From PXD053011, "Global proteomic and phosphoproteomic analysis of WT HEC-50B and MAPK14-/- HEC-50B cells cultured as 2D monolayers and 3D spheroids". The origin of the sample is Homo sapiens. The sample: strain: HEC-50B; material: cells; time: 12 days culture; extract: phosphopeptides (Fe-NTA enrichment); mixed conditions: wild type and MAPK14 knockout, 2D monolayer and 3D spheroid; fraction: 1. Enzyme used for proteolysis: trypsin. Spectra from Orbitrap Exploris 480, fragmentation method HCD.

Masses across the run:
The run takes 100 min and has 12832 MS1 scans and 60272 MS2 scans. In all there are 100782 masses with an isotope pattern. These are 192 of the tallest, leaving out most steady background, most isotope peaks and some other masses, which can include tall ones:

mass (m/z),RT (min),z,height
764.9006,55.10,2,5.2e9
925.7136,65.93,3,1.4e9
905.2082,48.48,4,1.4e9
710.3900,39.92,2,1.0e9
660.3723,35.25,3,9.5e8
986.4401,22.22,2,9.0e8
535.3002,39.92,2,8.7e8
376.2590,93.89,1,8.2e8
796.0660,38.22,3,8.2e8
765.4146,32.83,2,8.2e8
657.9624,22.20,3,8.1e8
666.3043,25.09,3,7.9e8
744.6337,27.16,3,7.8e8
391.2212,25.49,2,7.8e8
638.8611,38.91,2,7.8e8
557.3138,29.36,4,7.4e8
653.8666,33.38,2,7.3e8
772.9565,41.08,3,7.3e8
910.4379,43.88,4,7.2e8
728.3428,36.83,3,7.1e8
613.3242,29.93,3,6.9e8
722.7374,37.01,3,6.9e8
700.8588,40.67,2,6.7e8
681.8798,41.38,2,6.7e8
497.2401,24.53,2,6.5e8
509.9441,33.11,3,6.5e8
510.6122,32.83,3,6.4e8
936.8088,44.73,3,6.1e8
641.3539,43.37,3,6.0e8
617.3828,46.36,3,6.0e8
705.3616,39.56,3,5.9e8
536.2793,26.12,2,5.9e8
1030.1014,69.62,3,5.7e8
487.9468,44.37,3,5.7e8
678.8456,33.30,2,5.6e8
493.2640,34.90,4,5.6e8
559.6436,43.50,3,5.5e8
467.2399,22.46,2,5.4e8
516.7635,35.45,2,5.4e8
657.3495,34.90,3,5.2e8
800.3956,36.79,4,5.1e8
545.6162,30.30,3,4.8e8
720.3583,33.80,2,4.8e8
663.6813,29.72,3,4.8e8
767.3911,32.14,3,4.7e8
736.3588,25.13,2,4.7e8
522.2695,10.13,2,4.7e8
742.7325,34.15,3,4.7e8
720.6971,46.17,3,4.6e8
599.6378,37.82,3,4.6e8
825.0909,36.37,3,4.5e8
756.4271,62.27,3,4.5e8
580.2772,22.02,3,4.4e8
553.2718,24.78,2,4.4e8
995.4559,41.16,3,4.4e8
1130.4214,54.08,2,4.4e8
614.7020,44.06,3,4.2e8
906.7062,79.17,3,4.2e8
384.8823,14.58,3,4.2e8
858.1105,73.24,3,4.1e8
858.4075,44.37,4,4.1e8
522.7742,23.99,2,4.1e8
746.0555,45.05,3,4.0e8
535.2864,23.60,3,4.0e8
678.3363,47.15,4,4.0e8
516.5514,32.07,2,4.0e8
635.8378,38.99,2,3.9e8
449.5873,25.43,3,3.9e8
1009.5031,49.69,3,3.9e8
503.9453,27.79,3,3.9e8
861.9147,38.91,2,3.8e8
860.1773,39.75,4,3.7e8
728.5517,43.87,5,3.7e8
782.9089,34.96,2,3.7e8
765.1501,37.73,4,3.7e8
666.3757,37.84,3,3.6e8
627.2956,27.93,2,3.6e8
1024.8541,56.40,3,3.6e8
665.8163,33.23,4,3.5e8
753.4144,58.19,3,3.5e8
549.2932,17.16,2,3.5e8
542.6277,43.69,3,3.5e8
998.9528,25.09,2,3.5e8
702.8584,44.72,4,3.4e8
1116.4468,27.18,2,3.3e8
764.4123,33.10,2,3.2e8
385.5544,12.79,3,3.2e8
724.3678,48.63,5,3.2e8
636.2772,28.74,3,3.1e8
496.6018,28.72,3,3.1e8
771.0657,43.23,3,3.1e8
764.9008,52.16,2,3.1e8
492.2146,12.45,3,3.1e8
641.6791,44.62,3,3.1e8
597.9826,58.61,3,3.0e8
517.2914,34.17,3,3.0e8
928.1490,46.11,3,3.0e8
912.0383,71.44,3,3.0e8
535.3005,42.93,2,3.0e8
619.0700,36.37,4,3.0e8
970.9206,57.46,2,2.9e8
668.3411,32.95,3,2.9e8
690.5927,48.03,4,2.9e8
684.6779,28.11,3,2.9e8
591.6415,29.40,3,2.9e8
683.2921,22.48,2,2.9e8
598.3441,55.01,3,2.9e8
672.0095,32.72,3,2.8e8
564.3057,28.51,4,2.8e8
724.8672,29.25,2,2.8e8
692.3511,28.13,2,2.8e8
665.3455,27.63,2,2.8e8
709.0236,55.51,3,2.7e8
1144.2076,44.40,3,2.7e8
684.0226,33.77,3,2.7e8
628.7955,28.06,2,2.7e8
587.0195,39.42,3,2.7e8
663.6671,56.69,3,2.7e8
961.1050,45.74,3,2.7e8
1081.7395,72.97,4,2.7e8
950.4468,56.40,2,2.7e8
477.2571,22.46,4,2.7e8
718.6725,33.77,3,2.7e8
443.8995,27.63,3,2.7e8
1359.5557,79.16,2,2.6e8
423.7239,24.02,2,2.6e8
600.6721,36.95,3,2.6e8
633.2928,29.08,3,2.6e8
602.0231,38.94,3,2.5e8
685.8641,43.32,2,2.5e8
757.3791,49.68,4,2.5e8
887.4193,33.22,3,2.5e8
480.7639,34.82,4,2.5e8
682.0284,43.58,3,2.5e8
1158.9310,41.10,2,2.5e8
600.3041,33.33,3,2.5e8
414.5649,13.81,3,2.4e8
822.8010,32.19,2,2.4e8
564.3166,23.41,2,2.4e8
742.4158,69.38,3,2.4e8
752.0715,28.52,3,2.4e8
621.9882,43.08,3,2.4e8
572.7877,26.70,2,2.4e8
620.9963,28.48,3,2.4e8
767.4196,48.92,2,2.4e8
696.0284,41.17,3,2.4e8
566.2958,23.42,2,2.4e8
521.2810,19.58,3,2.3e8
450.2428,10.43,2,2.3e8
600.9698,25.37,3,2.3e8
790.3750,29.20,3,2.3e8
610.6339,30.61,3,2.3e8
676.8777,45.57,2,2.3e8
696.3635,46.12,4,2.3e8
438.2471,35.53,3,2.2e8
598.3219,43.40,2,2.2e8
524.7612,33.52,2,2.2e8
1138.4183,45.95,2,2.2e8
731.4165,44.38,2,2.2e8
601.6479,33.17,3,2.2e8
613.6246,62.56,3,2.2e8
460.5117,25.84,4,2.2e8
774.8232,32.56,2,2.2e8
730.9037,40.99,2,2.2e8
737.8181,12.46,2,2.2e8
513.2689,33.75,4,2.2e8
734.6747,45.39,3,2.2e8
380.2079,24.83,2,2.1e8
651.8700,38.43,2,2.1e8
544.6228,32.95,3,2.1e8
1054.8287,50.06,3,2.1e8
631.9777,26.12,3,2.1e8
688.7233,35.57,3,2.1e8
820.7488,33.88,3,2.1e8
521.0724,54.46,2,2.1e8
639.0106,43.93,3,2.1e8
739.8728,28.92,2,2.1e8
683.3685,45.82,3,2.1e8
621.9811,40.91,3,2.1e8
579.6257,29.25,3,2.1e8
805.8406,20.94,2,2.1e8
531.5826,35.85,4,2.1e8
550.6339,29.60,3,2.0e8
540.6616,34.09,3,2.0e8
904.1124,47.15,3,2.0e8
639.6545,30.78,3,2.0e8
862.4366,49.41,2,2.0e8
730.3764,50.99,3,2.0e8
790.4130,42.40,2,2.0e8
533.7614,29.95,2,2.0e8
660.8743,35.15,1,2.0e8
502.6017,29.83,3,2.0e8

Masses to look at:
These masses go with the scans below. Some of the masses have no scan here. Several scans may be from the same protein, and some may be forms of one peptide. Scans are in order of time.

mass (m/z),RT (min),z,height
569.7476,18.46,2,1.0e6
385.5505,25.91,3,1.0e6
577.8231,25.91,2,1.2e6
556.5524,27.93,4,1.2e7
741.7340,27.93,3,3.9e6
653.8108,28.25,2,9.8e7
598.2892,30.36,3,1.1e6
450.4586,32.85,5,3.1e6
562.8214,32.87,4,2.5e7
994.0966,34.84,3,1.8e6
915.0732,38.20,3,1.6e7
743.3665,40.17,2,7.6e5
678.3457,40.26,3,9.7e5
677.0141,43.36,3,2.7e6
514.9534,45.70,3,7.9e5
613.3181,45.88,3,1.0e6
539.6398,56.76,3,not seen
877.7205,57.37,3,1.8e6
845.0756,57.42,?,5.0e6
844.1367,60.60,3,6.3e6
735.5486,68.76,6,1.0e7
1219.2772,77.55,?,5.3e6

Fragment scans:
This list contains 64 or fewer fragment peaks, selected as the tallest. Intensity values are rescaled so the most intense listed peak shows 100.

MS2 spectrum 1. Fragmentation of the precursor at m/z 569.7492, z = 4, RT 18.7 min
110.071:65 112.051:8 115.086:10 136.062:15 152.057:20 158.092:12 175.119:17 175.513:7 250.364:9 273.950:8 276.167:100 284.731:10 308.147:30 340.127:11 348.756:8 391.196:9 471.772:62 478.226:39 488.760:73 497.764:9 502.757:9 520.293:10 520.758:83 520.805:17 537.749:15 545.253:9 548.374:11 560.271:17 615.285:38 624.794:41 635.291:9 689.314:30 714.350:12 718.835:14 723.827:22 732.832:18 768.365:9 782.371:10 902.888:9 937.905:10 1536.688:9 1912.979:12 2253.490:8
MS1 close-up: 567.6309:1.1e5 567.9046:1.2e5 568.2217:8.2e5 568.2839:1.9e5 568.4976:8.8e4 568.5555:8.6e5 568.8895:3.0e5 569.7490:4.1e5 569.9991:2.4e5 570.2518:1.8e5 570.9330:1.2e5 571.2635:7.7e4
Annotated peaks: 110.071 = imm(H); 158.092 = y1-NH3; 175.119 = y1; 276.167 = y2; 308.147 = y5++; 340.127 = HSD internal; 391.196 = y3; 478.226 = y4; 502.757 = b7-H3PO4++; 545.253 = precursor-H3PO4++++; 560.271 = b8-H3PO4++; 615.285 = y5; 624.794 = b9-H3PO4++; 689.314 = b10-H3PO4++; 714.350 = y6; 732.832 = b11-H3PO4++; 782.371 = b12-H3PO4++; 902.888 = y16++
Interpretation: [+304.2071]-S[+79.9663]SDRQGSDEESVHSDTR
Confidence in the match: moderate, 80%
Other possibilities: [+304.2071]-SSDRQGS[+79.9663]DEESVHSDTR [very low, 10%]; [+304.2071]-SS[+79.9663]DRQGSDEESVHSDTR [very low, 10%]
From: Cation channel sperm-associated auxiliary subunit zeta (CATSPERZ, Q9NTU4)

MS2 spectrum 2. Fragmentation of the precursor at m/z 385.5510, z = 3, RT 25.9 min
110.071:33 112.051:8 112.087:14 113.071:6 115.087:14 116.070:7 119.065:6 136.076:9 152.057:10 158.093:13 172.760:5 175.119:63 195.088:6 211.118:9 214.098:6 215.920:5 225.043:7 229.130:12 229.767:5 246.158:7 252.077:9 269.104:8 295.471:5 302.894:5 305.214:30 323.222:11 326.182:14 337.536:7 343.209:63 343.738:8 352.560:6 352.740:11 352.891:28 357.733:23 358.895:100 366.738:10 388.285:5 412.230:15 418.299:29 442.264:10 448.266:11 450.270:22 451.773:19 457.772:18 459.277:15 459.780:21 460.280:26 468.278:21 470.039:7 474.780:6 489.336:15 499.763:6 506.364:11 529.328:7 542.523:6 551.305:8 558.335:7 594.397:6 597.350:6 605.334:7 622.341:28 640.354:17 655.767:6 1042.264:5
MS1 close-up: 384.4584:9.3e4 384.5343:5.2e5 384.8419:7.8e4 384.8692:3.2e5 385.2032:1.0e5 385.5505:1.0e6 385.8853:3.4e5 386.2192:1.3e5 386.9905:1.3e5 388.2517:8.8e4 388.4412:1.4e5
Annotated peaks: 112.087 = imm(R-NH3); 158.093 = y1-NH3; 175.119 = y1; 229.130 = y2-NH3; 246.158 = y2; 305.214 = whole tag; 323.222 = b3++; 326.182 = y3-NH3; 343.209 = y3; 352.891 = precursor-H3PO4+++; 357.733 = b4-H3PO4++; 412.230 = y4-H3PO4; 418.299 = b1; 489.336 = b2
Interpretation: [+304.2071]-LARS[+79.9663]PAR
Confidence in the match: very high, 99%
Other possibilities: none
From: Calmodulin-regulated spectrin-associated protein 3 (CAMSAP3, Q9P1Y5) (or a close relative)

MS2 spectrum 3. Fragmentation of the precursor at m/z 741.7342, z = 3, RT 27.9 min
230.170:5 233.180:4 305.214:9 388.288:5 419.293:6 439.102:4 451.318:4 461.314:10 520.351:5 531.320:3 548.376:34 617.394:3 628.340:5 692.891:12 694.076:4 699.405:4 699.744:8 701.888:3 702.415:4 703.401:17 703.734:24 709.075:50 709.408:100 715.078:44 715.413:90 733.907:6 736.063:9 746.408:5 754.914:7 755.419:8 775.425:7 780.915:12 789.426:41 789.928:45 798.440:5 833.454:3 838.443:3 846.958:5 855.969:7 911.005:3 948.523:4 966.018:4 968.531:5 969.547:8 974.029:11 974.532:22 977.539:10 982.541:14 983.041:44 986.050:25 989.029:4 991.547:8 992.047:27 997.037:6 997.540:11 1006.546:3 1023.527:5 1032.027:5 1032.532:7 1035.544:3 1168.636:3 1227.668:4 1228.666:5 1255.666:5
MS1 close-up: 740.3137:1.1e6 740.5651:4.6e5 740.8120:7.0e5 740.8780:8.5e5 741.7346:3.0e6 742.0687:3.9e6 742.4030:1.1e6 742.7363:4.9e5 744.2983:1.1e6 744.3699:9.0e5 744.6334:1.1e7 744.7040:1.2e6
Annotated peaks: 305.214 = whole tag; 451.318 = y1; 461.314 = b1; 520.351 = a2; 531.320 = b2-NH3; 548.376 = y2; 617.394 = a3; 628.340 = b10++; 702.415 = b4; 709.075 = precursor-H3PO4+++; 709.408 = precursor-H3PO4+++ 13C; 736.063 = precursor-NH3+++; 746.408 = b12-NH3++; 754.914 = b12++; 755.419 = b12++ 13C; 789.426 = b13-H3PO4++; 789.928 = b13-H3PO4++ 13C; 968.531 = y5; 1168.636 = b9; 1227.668 = a10; 1228.666 = a10 13C; 1255.666 = b10
Interpretation: [+304.2071]-RSPGPGPSQSPRS[+79.9663]PK[+304.2071]
Confidence in the match: very high, 99%
Other possibilities: none
From: Calmodulin-regulated spectrin-associated protein 3 (CAMSAP3, Q9P1Y5)

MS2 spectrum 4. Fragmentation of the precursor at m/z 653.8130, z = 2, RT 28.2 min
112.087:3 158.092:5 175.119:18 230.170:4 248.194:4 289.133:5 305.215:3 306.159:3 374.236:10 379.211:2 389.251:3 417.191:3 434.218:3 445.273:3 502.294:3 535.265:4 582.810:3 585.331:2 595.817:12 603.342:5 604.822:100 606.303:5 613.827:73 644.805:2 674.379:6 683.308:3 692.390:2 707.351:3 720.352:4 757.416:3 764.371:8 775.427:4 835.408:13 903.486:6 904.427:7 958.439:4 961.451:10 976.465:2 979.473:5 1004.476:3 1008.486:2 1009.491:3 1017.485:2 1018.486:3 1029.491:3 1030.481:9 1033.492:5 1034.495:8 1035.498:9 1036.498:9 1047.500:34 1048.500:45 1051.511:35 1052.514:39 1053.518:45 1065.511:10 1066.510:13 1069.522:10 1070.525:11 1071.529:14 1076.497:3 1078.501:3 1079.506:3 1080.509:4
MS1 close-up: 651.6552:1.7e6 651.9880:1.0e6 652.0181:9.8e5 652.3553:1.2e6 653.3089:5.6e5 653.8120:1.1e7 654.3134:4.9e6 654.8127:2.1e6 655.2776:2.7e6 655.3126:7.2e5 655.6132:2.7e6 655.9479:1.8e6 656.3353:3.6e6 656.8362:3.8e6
Annotated peaks: 112.087 = imm(R-NH3); 158.092 = y1-NH3; 175.119 = y1; 289.133 = y2-NH3; 305.215 = whole tag; 306.159 = y2; 417.191 = y3-NH3; 434.218 = y3; 445.273 = b2-H3PO4; 502.294 = b3-H3PO4; 535.265 = y4; 603.342 = b4-H3PO4; 604.822 = precursor-H3PO4++; 606.303 = y5; 644.805 = precursor-H2O++; 674.379 = b5-H3PO4; 683.308 = b4-H2O; 707.351 = y6; 764.371 = y7; 775.427 = b6-H3PO4; 835.408 = y8; 903.486 = b7-H3PO4
Interpretation: [+304.2071]-S[+79.9663]AGTATQMR
Confidence in the match: very high, 99%
Other possibilities: none
From: Bcl2-associated agonist of cell death (BAD, Q92934)

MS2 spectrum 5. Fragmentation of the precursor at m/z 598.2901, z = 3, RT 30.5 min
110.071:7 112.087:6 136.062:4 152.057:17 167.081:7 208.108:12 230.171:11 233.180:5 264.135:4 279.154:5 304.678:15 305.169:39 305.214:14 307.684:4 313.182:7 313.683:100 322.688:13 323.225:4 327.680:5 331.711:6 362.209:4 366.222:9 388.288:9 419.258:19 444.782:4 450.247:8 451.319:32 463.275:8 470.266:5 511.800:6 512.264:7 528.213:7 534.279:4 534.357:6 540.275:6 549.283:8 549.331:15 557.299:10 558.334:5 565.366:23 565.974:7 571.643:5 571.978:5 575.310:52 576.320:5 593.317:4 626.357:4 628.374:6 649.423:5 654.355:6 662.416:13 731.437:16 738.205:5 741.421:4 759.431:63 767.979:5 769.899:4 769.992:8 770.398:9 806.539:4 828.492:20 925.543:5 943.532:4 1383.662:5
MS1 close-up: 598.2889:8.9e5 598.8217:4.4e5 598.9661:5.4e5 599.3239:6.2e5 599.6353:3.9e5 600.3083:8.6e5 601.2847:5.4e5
Annotated peaks: 305.214 = whole tag; 331.711 = y3++; 366.222 = y4-H3PO4++; 419.258 = b1; 451.319 = y1; 463.275 = y6-H3PO4++; 511.800 = y7-H3PO4++; 512.264 = y6++; 565.366 = y2; 575.310 = b3-H3PO4; 662.416 = y3; 731.437 = y4-H3PO4; 828.492 = y5-H3PO4; 925.543 = y6-H3PO4
Interpretation: [+304.2071]-NSS[+79.9663]PPPS[+79.9663]PNK[+304.2071]
Confidence in the match: high, 85%
Other possibilities: [+304.2071]-NS[+79.9663]SPPPS[+79.9663]PNK[+304.2071] [very low, 10%]
From: Plasma membrane calcium-transporting ATPase 1 (ATP2B1, P20020)

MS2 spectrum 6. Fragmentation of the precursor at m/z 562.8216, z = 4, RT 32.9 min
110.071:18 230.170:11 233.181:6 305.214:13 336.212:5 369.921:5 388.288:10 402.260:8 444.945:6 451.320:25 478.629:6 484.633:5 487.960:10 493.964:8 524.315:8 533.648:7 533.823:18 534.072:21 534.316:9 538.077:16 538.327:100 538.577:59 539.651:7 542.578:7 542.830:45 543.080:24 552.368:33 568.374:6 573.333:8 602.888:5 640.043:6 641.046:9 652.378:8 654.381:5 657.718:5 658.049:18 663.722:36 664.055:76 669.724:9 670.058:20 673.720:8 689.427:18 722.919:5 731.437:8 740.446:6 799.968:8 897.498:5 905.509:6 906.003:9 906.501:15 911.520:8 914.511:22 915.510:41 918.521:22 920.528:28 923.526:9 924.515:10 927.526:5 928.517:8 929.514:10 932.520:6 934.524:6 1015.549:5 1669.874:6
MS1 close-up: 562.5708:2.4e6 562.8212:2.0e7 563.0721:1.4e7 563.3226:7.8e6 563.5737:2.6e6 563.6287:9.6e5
Annotated peaks: 110.071 = imm(H); 305.214 = whole tag; 336.212 = y3-H2O++; 451.320 = y1; 538.327 = precursor-H3PO4++++; 538.577 = precursor-H3PO4++++ 13C; 552.368 = y2; 568.374 = b4++; 602.888 = b5-H3PO4++; 689.427 = y3; 731.437 = b7-H3PO4++; 799.968 = b8-H3PO4++; 928.517 = y5-H2O; 929.514 = y5-NH3; 1015.549 = y6-H3PO4
Interpretation: [+304.2071]-LRK[+304.2071]ES[+79.9663]QEHTK[+304.2071]
Confidence in the match: high, 95%
Other possibilities: none
From: Phosphorylated adapter RNA export protein (PHAX, Q9H814)

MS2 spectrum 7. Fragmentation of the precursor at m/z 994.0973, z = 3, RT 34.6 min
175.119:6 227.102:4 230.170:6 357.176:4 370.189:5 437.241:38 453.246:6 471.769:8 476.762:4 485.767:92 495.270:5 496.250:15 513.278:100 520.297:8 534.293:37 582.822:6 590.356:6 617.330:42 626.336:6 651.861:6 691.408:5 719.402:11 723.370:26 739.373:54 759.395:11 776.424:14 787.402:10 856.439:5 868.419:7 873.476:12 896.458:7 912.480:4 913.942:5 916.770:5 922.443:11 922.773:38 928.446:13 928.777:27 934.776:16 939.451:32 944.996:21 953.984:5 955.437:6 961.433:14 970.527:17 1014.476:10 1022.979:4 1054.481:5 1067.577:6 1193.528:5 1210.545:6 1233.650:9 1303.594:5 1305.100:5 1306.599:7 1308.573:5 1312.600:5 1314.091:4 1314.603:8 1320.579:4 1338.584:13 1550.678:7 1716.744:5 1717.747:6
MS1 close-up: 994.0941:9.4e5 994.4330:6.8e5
Annotated peaks: 175.119 = y1; 227.102 = EP internal; 370.189 = y7++; 437.241 = b5++; 476.762 = b6-H2O++; 485.767 = b6++; 495.270 = y5-H2O; 496.250 = y5-NH3; 513.278 = y5; 534.293 = b7++; 582.822 = b8++; 590.356 = b2; 617.330 = b9-H3PO4++; 691.408 = a3; 719.402 = b3; 723.370 = b11-H3PO4++; 739.373 = y7; 759.395 = b4-NH3; 776.424 = b4; 787.402 = b13-H3PO4++; 856.439 = b5-NH3; 868.419 = y8; 873.476 = b5; 939.451 = y9; 970.527 = b6; 1054.481 = y10; 1067.577 = b7; 1210.545 = y12-H3PO4; 1233.650 = b9-H3PO4; 1314.603 = b9-NH3; 1338.584 = y14-H3PO4; 1550.678 = y16-H3PO4
Interpretation: [+304.2071]-REEGPPPPS[+79.9663]PDGASS[+79.9663]DAEPEPPSGR via the M+1 peak
Confidence in the match: moderate, 70%
Other possibilities: [+304.2071]-REEGPPPPS[+79.9663]PDGAS[+79.9663]SDAEPEPPSGR via the M+1 peak [very low, 30%]
From: Structural maintenance of chromosomes protein 4 (SMC4, Q9NTJ3)

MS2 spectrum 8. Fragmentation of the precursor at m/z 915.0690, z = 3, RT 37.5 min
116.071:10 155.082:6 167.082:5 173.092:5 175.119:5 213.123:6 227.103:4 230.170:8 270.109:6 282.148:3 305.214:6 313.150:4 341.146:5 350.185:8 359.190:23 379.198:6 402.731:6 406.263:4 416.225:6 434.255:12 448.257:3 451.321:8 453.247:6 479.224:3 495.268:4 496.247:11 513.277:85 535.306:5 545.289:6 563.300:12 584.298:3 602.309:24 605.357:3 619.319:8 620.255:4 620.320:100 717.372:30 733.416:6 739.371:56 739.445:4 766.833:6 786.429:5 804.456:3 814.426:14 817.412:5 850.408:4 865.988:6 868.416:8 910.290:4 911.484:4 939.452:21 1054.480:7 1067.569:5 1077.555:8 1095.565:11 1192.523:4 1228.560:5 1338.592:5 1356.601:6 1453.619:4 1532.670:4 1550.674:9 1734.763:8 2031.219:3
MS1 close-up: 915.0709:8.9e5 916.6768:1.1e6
Annotated peaks: 155.082 = GP internal; 175.119 = y1; 227.103 = EP internal; 270.109 = PDG internal; 305.214 = whole tag; 313.150 = y6-NH3++; 341.146 = PDGA internal; 406.263 = a1; 416.225 = y4; 434.255 = b1; 495.268 = y5-H2O; 496.247 = y5-NH3; 513.277 = y5; 535.306 = a2; 545.289 = b2-H2O; 563.300 = b2; 602.309 = b3-H2O; 620.320 = b3; 717.372 = b4; 739.371 = y7; 786.429 = a5; 814.426 = b5; 850.408 = y8-H2O; 868.416 = y8; 911.484 = b6; 939.452 = y9; 1054.480 = y10; 1077.555 = b8-H3PO4; 1338.592 = y14-H2O; 1356.601 = y14; 1453.619 = y15-H2O; 1550.674 = y16-H2O; 1734.763 = y18-H3PO4
Interpretation: [+304.2071]-EEGPPPPS[+79.9663]PDGASSDAEPEPPSGR
Confidence in the match: very low, 35%
Other possibilities: [+304.2071]-EEGPPPPSPDGASS[+79.9663]DAEPEPPSGR [very low, 30%]; [+304.2071]-EEGPPPPSPDGAS[+79.9663]SDAEPEPPSGR [very low, 20%]
From: Structural maintenance of chromosomes protein 4 (SMC4, Q9NTJ3)

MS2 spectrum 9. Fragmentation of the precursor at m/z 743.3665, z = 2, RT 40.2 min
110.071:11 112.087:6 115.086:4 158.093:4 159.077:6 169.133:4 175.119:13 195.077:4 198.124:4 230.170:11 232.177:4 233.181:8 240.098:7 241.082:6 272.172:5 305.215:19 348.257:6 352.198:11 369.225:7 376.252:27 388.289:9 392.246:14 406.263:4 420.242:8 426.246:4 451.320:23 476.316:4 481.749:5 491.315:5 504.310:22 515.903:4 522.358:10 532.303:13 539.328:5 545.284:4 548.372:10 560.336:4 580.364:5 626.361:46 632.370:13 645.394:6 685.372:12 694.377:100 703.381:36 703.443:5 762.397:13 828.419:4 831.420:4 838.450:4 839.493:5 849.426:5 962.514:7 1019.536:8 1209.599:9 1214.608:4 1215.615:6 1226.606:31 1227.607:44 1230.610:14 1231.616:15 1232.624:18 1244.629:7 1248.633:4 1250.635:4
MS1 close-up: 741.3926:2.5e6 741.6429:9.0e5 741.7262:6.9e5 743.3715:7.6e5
Annotated peaks: 112.087 = imm(R-NH3); 158.093 = y1-NH3; 175.119 = y1; 272.172 = y2; 305.215 = whole tag; 352.198 = y3-NH3; 369.225 = y3; 392.246 = b1; 426.246 = y4; 491.315 = b2; 539.328 = y5; 560.336 = b3-H3PO4; 626.361 = y6; 694.377 = precursor-H3PO4++; 762.397 = b5-H3PO4; 828.419 = y8; 849.426 = b6-H3PO4; 962.514 = b7-H3PO4; 1019.536 = b8-H3PO4
Interpretation: [+304.2071]-SVS[+79.9663]SDSLGPPR
Confidence in the match: very high, 98%
Other possibilities: none
From: Calmodulin-regulated spectrin-associated protein 3 (CAMSAP3, Q9P1Y5)

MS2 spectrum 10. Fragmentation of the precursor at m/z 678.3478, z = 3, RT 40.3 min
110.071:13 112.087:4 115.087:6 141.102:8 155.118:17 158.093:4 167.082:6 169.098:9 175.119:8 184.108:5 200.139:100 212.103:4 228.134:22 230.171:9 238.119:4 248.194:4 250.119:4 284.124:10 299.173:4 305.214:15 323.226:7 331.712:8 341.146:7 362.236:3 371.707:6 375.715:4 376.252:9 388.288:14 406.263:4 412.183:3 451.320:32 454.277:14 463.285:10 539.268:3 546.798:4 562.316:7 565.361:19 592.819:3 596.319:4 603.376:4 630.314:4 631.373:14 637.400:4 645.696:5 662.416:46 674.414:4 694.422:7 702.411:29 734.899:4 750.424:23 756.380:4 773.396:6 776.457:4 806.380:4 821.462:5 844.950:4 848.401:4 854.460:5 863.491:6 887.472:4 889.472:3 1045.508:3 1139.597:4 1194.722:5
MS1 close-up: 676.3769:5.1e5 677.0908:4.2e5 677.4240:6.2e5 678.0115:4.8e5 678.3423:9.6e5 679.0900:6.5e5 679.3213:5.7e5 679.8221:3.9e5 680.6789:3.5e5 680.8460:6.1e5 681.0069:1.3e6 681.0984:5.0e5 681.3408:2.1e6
Annotated peaks: 112.087 = imm(R-NH3); 158.093 = y1-NH3; 175.119 = y1; 305.214 = whole tag; 375.715 = y7-H3PO4++; 376.252 = b1; 454.277 = y4-H3PO4; 463.285 = b2; 603.376 = a4; 631.373 = b4; 674.414 = a5; 702.411 = b5; 750.424 = y7-H3PO4; 821.462 = y8-H3PO4; 848.401 = y7
Interpretation: [+304.2071]-ASPAAPADGAAPAQPS[+79.9663]IR via the M+1 peak
Confidence in the match: high, 90%
Other possibilities: none
From: Calmodulin-regulated spectrin-associated protein 3 (CAMSAP3, Q9P1Y5)

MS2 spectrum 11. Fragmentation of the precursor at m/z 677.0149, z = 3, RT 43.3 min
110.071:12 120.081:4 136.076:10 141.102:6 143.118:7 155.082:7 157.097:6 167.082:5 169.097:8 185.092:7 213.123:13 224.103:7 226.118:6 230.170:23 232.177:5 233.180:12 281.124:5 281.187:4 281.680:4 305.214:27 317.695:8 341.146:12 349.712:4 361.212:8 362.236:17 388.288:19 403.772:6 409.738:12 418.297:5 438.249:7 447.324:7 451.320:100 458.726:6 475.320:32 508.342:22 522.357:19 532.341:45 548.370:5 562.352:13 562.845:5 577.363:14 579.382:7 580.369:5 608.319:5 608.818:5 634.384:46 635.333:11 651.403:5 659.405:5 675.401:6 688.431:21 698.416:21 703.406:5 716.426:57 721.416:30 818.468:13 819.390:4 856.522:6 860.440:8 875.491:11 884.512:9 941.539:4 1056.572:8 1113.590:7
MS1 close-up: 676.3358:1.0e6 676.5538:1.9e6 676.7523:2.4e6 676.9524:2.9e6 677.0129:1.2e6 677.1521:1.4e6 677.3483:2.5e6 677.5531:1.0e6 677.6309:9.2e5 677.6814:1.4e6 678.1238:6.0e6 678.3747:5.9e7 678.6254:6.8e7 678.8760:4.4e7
Annotated peaks: 141.102 = PA-CO internal; 155.082 = GP internal; 157.097 = PS-CO internal; 167.082 = PS-H2O internal; 169.097 = PA internal; 185.092 = PS internal; 226.118 = PAG internal; 305.214 = whole tag; 317.695 = y4-H3PO4++; 341.146 = PAGD internal; 361.212 = y5-H3PO4++; 362.236 = b1; 409.738 = y6-H3PO4++; 438.249 = y7-H3PO4++; 447.324 = a2; 451.320 = y1; 458.726 = y6++; 475.320 = b2; 508.342 = y2; 532.341 = b3; 577.363 = y3-H3PO4; 608.319 = y11-H3PO4++; 608.818 = y11-H3PO4++ 13C; 634.384 = y4-H3PO4; 688.431 = a5; 698.416 = b5-H2O; 716.426 = b5; 721.416 = y5-H3PO4; 818.468 = y6-H3PO4; 819.390 = y5; 856.522 = a7; 875.491 = y7-H3PO4; 884.512 = b7; 941.539 = b8; 1056.572 = b9; 1113.590 = b10
Interpretation: [+304.2071]-GLGPSPAGDGPSGS[+79.9663]GK[+304.2071]
Confidence in the match: very high, 98%
Other possibilities: none
From: Bcl2-associated agonist of cell death (BAD, Q92934)

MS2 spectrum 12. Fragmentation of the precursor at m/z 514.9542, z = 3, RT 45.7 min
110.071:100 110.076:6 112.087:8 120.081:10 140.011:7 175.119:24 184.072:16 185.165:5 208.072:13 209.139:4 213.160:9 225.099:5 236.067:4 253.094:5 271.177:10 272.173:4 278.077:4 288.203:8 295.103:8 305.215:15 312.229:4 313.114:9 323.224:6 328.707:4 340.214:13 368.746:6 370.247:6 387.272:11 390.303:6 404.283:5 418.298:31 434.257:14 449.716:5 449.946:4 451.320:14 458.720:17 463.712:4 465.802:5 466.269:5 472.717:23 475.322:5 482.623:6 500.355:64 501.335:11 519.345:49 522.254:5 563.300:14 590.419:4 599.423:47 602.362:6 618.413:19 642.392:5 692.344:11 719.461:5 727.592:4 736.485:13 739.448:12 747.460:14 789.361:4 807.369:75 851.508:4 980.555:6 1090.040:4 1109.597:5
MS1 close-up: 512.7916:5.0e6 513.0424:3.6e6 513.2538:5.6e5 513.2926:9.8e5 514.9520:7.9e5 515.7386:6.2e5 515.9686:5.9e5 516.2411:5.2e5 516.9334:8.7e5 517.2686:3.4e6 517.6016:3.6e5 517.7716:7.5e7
Annotated peaks: 110.071 = imm(H); 112.087 = imm(R-NH3); 175.119 = y1; 185.165 = VL-CO internal; 213.160 = VL internal; 225.099 = DH-CO internal; 253.094 = DH internal; 271.177 = y2-NH3; 288.203 = y2; 305.215 = whole tag; 312.229 = VLV internal; 368.746 = y6++; 370.247 = y3-NH3; 387.272 = y3; 434.257 = b1; 463.712 = b5-H2O++; 472.717 = b5++; 500.355 = y4; 522.254 = b6++; 563.300 = b2; 599.423 = y5; 692.344 = b3; 719.461 = y6-NH3; 736.485 = y6; 789.361 = b4-H2O; 807.369 = b4; 851.508 = y7; 980.555 = y8; 1109.597 = y9
Interpretation: [+304.2071]-EEEDHVLVLR
Confidence in the match: very high, 99%
Other possibilities: none
From: Protein disulfide-isomerase (P4HB, P07237)

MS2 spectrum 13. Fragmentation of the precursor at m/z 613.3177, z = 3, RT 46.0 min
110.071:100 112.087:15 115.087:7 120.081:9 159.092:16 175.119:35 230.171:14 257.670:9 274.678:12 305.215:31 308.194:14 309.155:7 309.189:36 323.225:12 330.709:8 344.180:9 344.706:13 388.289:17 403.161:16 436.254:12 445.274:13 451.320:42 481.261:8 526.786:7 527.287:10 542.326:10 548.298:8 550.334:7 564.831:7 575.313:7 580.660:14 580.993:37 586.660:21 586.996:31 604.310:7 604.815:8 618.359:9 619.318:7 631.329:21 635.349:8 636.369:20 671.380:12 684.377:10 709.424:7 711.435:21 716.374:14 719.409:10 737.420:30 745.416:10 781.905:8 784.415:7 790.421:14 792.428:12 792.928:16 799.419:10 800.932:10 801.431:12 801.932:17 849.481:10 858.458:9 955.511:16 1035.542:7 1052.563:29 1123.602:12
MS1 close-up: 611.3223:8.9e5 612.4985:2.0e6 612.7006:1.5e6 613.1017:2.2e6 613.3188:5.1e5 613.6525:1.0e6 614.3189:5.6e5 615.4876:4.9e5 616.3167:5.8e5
Annotated peaks: 112.087 = imm(R-NH3); 159.092 = imm(W); 175.119 = y1; 274.678 = b2++; 305.215 = whole tag; 309.155 = PPN internal; 309.189 = b3-H3PO4++; 344.706 = b4-H3PO4++; 526.786 = y9++; 580.660 = precursor-H3PO4+++; 604.310 = b8++; 604.815 = b8++ 13C; 631.329 = y5; 858.458 = y7; 955.511 = y8; 1035.542 = y9-NH3; 1052.563 = y9; 1123.602 = y10
Interpretation: [+304.2071]-SRS[+79.9663]APPNLWAAQR
Confidence in the match: high, 95%
Other possibilities: none
From: Bcl2-associated agonist of cell death (BAD, Q92934)

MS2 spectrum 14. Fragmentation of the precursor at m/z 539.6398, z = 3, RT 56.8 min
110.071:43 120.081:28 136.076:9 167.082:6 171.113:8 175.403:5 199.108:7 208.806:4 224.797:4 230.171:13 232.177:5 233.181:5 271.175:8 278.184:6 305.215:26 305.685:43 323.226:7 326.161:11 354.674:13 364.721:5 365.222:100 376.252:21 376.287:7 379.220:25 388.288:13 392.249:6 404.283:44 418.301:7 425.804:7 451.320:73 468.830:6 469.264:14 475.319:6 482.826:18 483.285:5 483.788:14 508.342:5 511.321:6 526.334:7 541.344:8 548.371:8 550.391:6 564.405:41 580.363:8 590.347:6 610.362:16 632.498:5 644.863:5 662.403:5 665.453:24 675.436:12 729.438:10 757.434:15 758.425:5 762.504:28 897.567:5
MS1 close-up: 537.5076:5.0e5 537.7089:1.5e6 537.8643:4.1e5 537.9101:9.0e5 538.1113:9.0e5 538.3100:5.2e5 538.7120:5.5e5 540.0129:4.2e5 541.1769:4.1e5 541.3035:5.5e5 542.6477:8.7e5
Annotated peaks: 110.071 = imm(H); 120.081 = imm(F); 171.113 = PT-CO internal; 199.108 = PT internal; 271.175 = b2++; 305.215 = whole tag; 305.685 = b3-H3PO4++; 354.674 = b3++; 376.287 = a1; 379.220 = b4-H3PO4++; 404.283 = b1; 451.320 = y1; 541.344 = b2; 564.405 = y2; 610.362 = b3-H3PO4; 665.453 = y3; 757.434 = b4-H3PO4; 762.504 = y4
Interpretation: [+304.2071]-VHS[+79.9663]FPTLK[+304.2071]
Confidence in the match: very high, 99%
Other possibilities: none
From: Protein disulfide-isomerase (P4HB, P07237)

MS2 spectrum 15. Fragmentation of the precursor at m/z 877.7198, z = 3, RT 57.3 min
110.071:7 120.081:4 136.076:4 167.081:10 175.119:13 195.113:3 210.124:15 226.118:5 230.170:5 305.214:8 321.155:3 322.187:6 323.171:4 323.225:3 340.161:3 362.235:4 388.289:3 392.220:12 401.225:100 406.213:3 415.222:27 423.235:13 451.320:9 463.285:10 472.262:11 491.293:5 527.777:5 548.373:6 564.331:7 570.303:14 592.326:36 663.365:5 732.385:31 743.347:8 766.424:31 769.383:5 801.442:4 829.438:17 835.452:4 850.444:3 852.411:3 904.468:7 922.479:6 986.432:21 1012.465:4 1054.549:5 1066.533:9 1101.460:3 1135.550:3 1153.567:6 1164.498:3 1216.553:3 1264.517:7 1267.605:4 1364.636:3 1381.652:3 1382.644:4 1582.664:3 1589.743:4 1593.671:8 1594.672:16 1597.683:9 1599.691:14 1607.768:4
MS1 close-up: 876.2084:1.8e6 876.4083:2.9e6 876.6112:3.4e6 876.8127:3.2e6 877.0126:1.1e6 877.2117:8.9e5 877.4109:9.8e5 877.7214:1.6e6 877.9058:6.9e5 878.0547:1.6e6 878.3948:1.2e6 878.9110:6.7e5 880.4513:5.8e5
Annotated peaks: 120.081 = imm(F); 175.119 = y1; 195.113 = PP internal; 226.118 = PQ internal; 305.214 = whole tag; 322.187 = y2; 323.171 = PPQ internal; 340.161 = PQN internal; 362.235 = b1; 423.235 = y3; 463.285 = b2; 564.331 = a3; 570.303 = y4; 592.326 = b3; 663.365 = b4; 732.385 = b5-H3PO4; 766.424 = y6; 829.438 = b6-H3PO4; 835.452 = y7-H3PO4; 852.411 = y16-H3PO4++; 922.479 = y8-H3PO4; 1054.549 = b8-H3PO4; 1066.533 = y10-H3PO4; 1153.567 = y11-H3PO4; 1164.498 = y10; 1267.605 = y12-H3PO4; 1381.652 = y13-H3PO4; 1382.644 = y13-H3PO4 13C; 1594.672 = b13-NH3
Interpretation: [+304.2071]-GTEAS[+79.9663]PPQNNSGSSS[+79.9663]PVFTFR
Confidence in the match: high, 95%
Other possibilities: none
From: Calmodulin-regulated spectrin-associated protein 3 (CAMSAP3, Q9P1Y5)

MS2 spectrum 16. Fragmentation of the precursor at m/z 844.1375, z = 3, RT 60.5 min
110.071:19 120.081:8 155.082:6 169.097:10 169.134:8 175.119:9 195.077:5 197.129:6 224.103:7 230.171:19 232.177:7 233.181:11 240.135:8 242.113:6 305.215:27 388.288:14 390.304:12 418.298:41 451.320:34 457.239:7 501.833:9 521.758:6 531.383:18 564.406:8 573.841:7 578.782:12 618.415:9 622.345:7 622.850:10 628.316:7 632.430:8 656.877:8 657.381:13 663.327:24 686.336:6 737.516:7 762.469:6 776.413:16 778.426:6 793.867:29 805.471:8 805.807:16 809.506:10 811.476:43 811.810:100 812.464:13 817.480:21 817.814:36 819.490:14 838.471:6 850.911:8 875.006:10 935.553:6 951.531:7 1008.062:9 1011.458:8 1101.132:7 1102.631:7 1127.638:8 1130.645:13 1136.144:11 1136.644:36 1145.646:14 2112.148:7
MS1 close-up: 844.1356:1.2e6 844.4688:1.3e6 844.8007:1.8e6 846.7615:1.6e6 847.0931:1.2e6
Annotated peaks: 305.215 = whole tag; 390.304 = a1; 418.298 = b1; 451.320 = y1; 531.383 = b2; 564.406 = y2; 618.415 = b3; 762.469 = b5; 809.506 = y5; 811.476 = precursor-H3PO4+++; 811.810 = precursor-H3PO4+++ 13C; 812.464 = b14-H3PO4++; 819.490 = b6; 935.553 = y7-H3PO4; 951.531 = y17-H3PO4++; 1008.062 = y18-H3PO4++
Interpretation: [+304.2071]-LLSSGGPQSPLRGS[+79.9663]TGSLK[+304.2071]
Confidence in the match: moderate, 70%
Other possibilities: [+304.2071]-LLSSGGPQS[+79.9663]PLRGSTGSLK[+304.2071] [very low, 25%]
From: Calmodulin-regulated spectrin-associated protein 3 (CAMSAP3, Q9P1Y5)

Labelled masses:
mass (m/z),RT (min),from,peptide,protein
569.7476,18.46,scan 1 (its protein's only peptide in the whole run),[+304.2071]-S[+79.9663]SDRQGSDEESVHSDTR (site uncertain),CATSPERZ (rests on one peptide)
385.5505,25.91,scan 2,[+304.2071]-LARS[+79.9663]PAR,CAMSAP3 (or a close relative)
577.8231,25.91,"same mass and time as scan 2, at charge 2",[+304.2071]-LARS[+79.9663]PAR,CAMSAP3 (or a close relative)
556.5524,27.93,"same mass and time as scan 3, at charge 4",[+304.2071]-RSPGPGPSQSPRS[+79.9663]PK[+304.2071],CAMSAP3
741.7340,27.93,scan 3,[+304.2071]-RSPGPGPSQSPRS[+79.9663]PK[+304.2071],CAMSAP3
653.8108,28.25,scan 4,[+304.2071]-S[+79.9663]AGTATQMR,BAD
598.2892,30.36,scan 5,[+304.2071]-NSS[+79.9663]PPPS[+79.9663]PNK[+304.2071] (site uncertain),ATP2B1
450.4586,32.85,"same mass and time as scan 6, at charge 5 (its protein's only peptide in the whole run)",[+304.2071]-LRK[+304.2071]ES[+79.9663]QEHTK[+304.2071],PHAX (rests on one peptide)
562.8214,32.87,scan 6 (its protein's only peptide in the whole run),[+304.2071]-LRK[+304.2071]ES[+79.9663]QEHTK[+304.2071],PHAX (rests on one peptide)
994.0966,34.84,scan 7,[+304.2071]-REEGPPPPS[+79.9663]PDGASS[+79.9663]DAEPEPPSGR via the M+1 peak (site uncertain),SMC4
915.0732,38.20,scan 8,[+304.2071]-EEGPPPPS[+79.9663]PDGASSDAEPEPPSGR (site uncertain),SMC4
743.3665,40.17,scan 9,[+304.2071]-SVS[+79.9663]SDSLGPPR,CAMSAP3
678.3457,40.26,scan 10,[+304.2071]-ASPAAPADGAAPAQPS[+79.9663]IR via the M+1 peak,CAMSAP3
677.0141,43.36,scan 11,[+304.2071]-GLGPSPAGDGPSGS[+79.9663]GK[+304.2071],BAD
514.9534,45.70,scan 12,[+304.2071]-EEEDHVLVLR,P4HB
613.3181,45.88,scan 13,[+304.2071]-SRS[+79.9663]APPNLWAAQR,BAD
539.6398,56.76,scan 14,[+304.2071]-VHS[+79.9663]FPTLK[+304.2071],P4HB
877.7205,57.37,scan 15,[+304.2071]-GTEAS[+79.9663]PPQNNSGSSS[+79.9663]PVFTFR,CAMSAP3
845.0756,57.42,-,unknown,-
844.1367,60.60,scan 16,[+304.2071]-LLSSGGPQSPLRGS[+79.9663]TGSLK[+304.2071] (site uncertain),CAMSAP3
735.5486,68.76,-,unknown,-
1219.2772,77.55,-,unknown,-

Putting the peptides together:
- Scans 2, 3, 9, 10, 15 and 16: 6 peptides of Calmodulin-regulated spectrin-associated protein 3 (CAMSAP3, Q9P1Y5). These scans cover residues 192-209, 337-357, 360-378, 429-439, 768-782 and 1028-1034 of its 1249 residues. 1 of the peptides could also come from a close relative.
- Scans 4, 11 and 13: 3 peptides of Bcl2-associated agonist of cell death (BAD, Q92934). These scans cover residues 21-36, 97-109 and 134-142 of its 168 residues.
- Scans 7 and 8: 2 peptides of Structural maintenance of chromosomes protein 4 (SMC4, Q9NTJ3). These scans cover residues 14-38 of its 1288 residues.
- Scans 12 and 14: 2 peptides of Protein disulfide-isomerase (P4HB, P07237). These scans cover residues 21-30 and 437-444 of its 508 residues.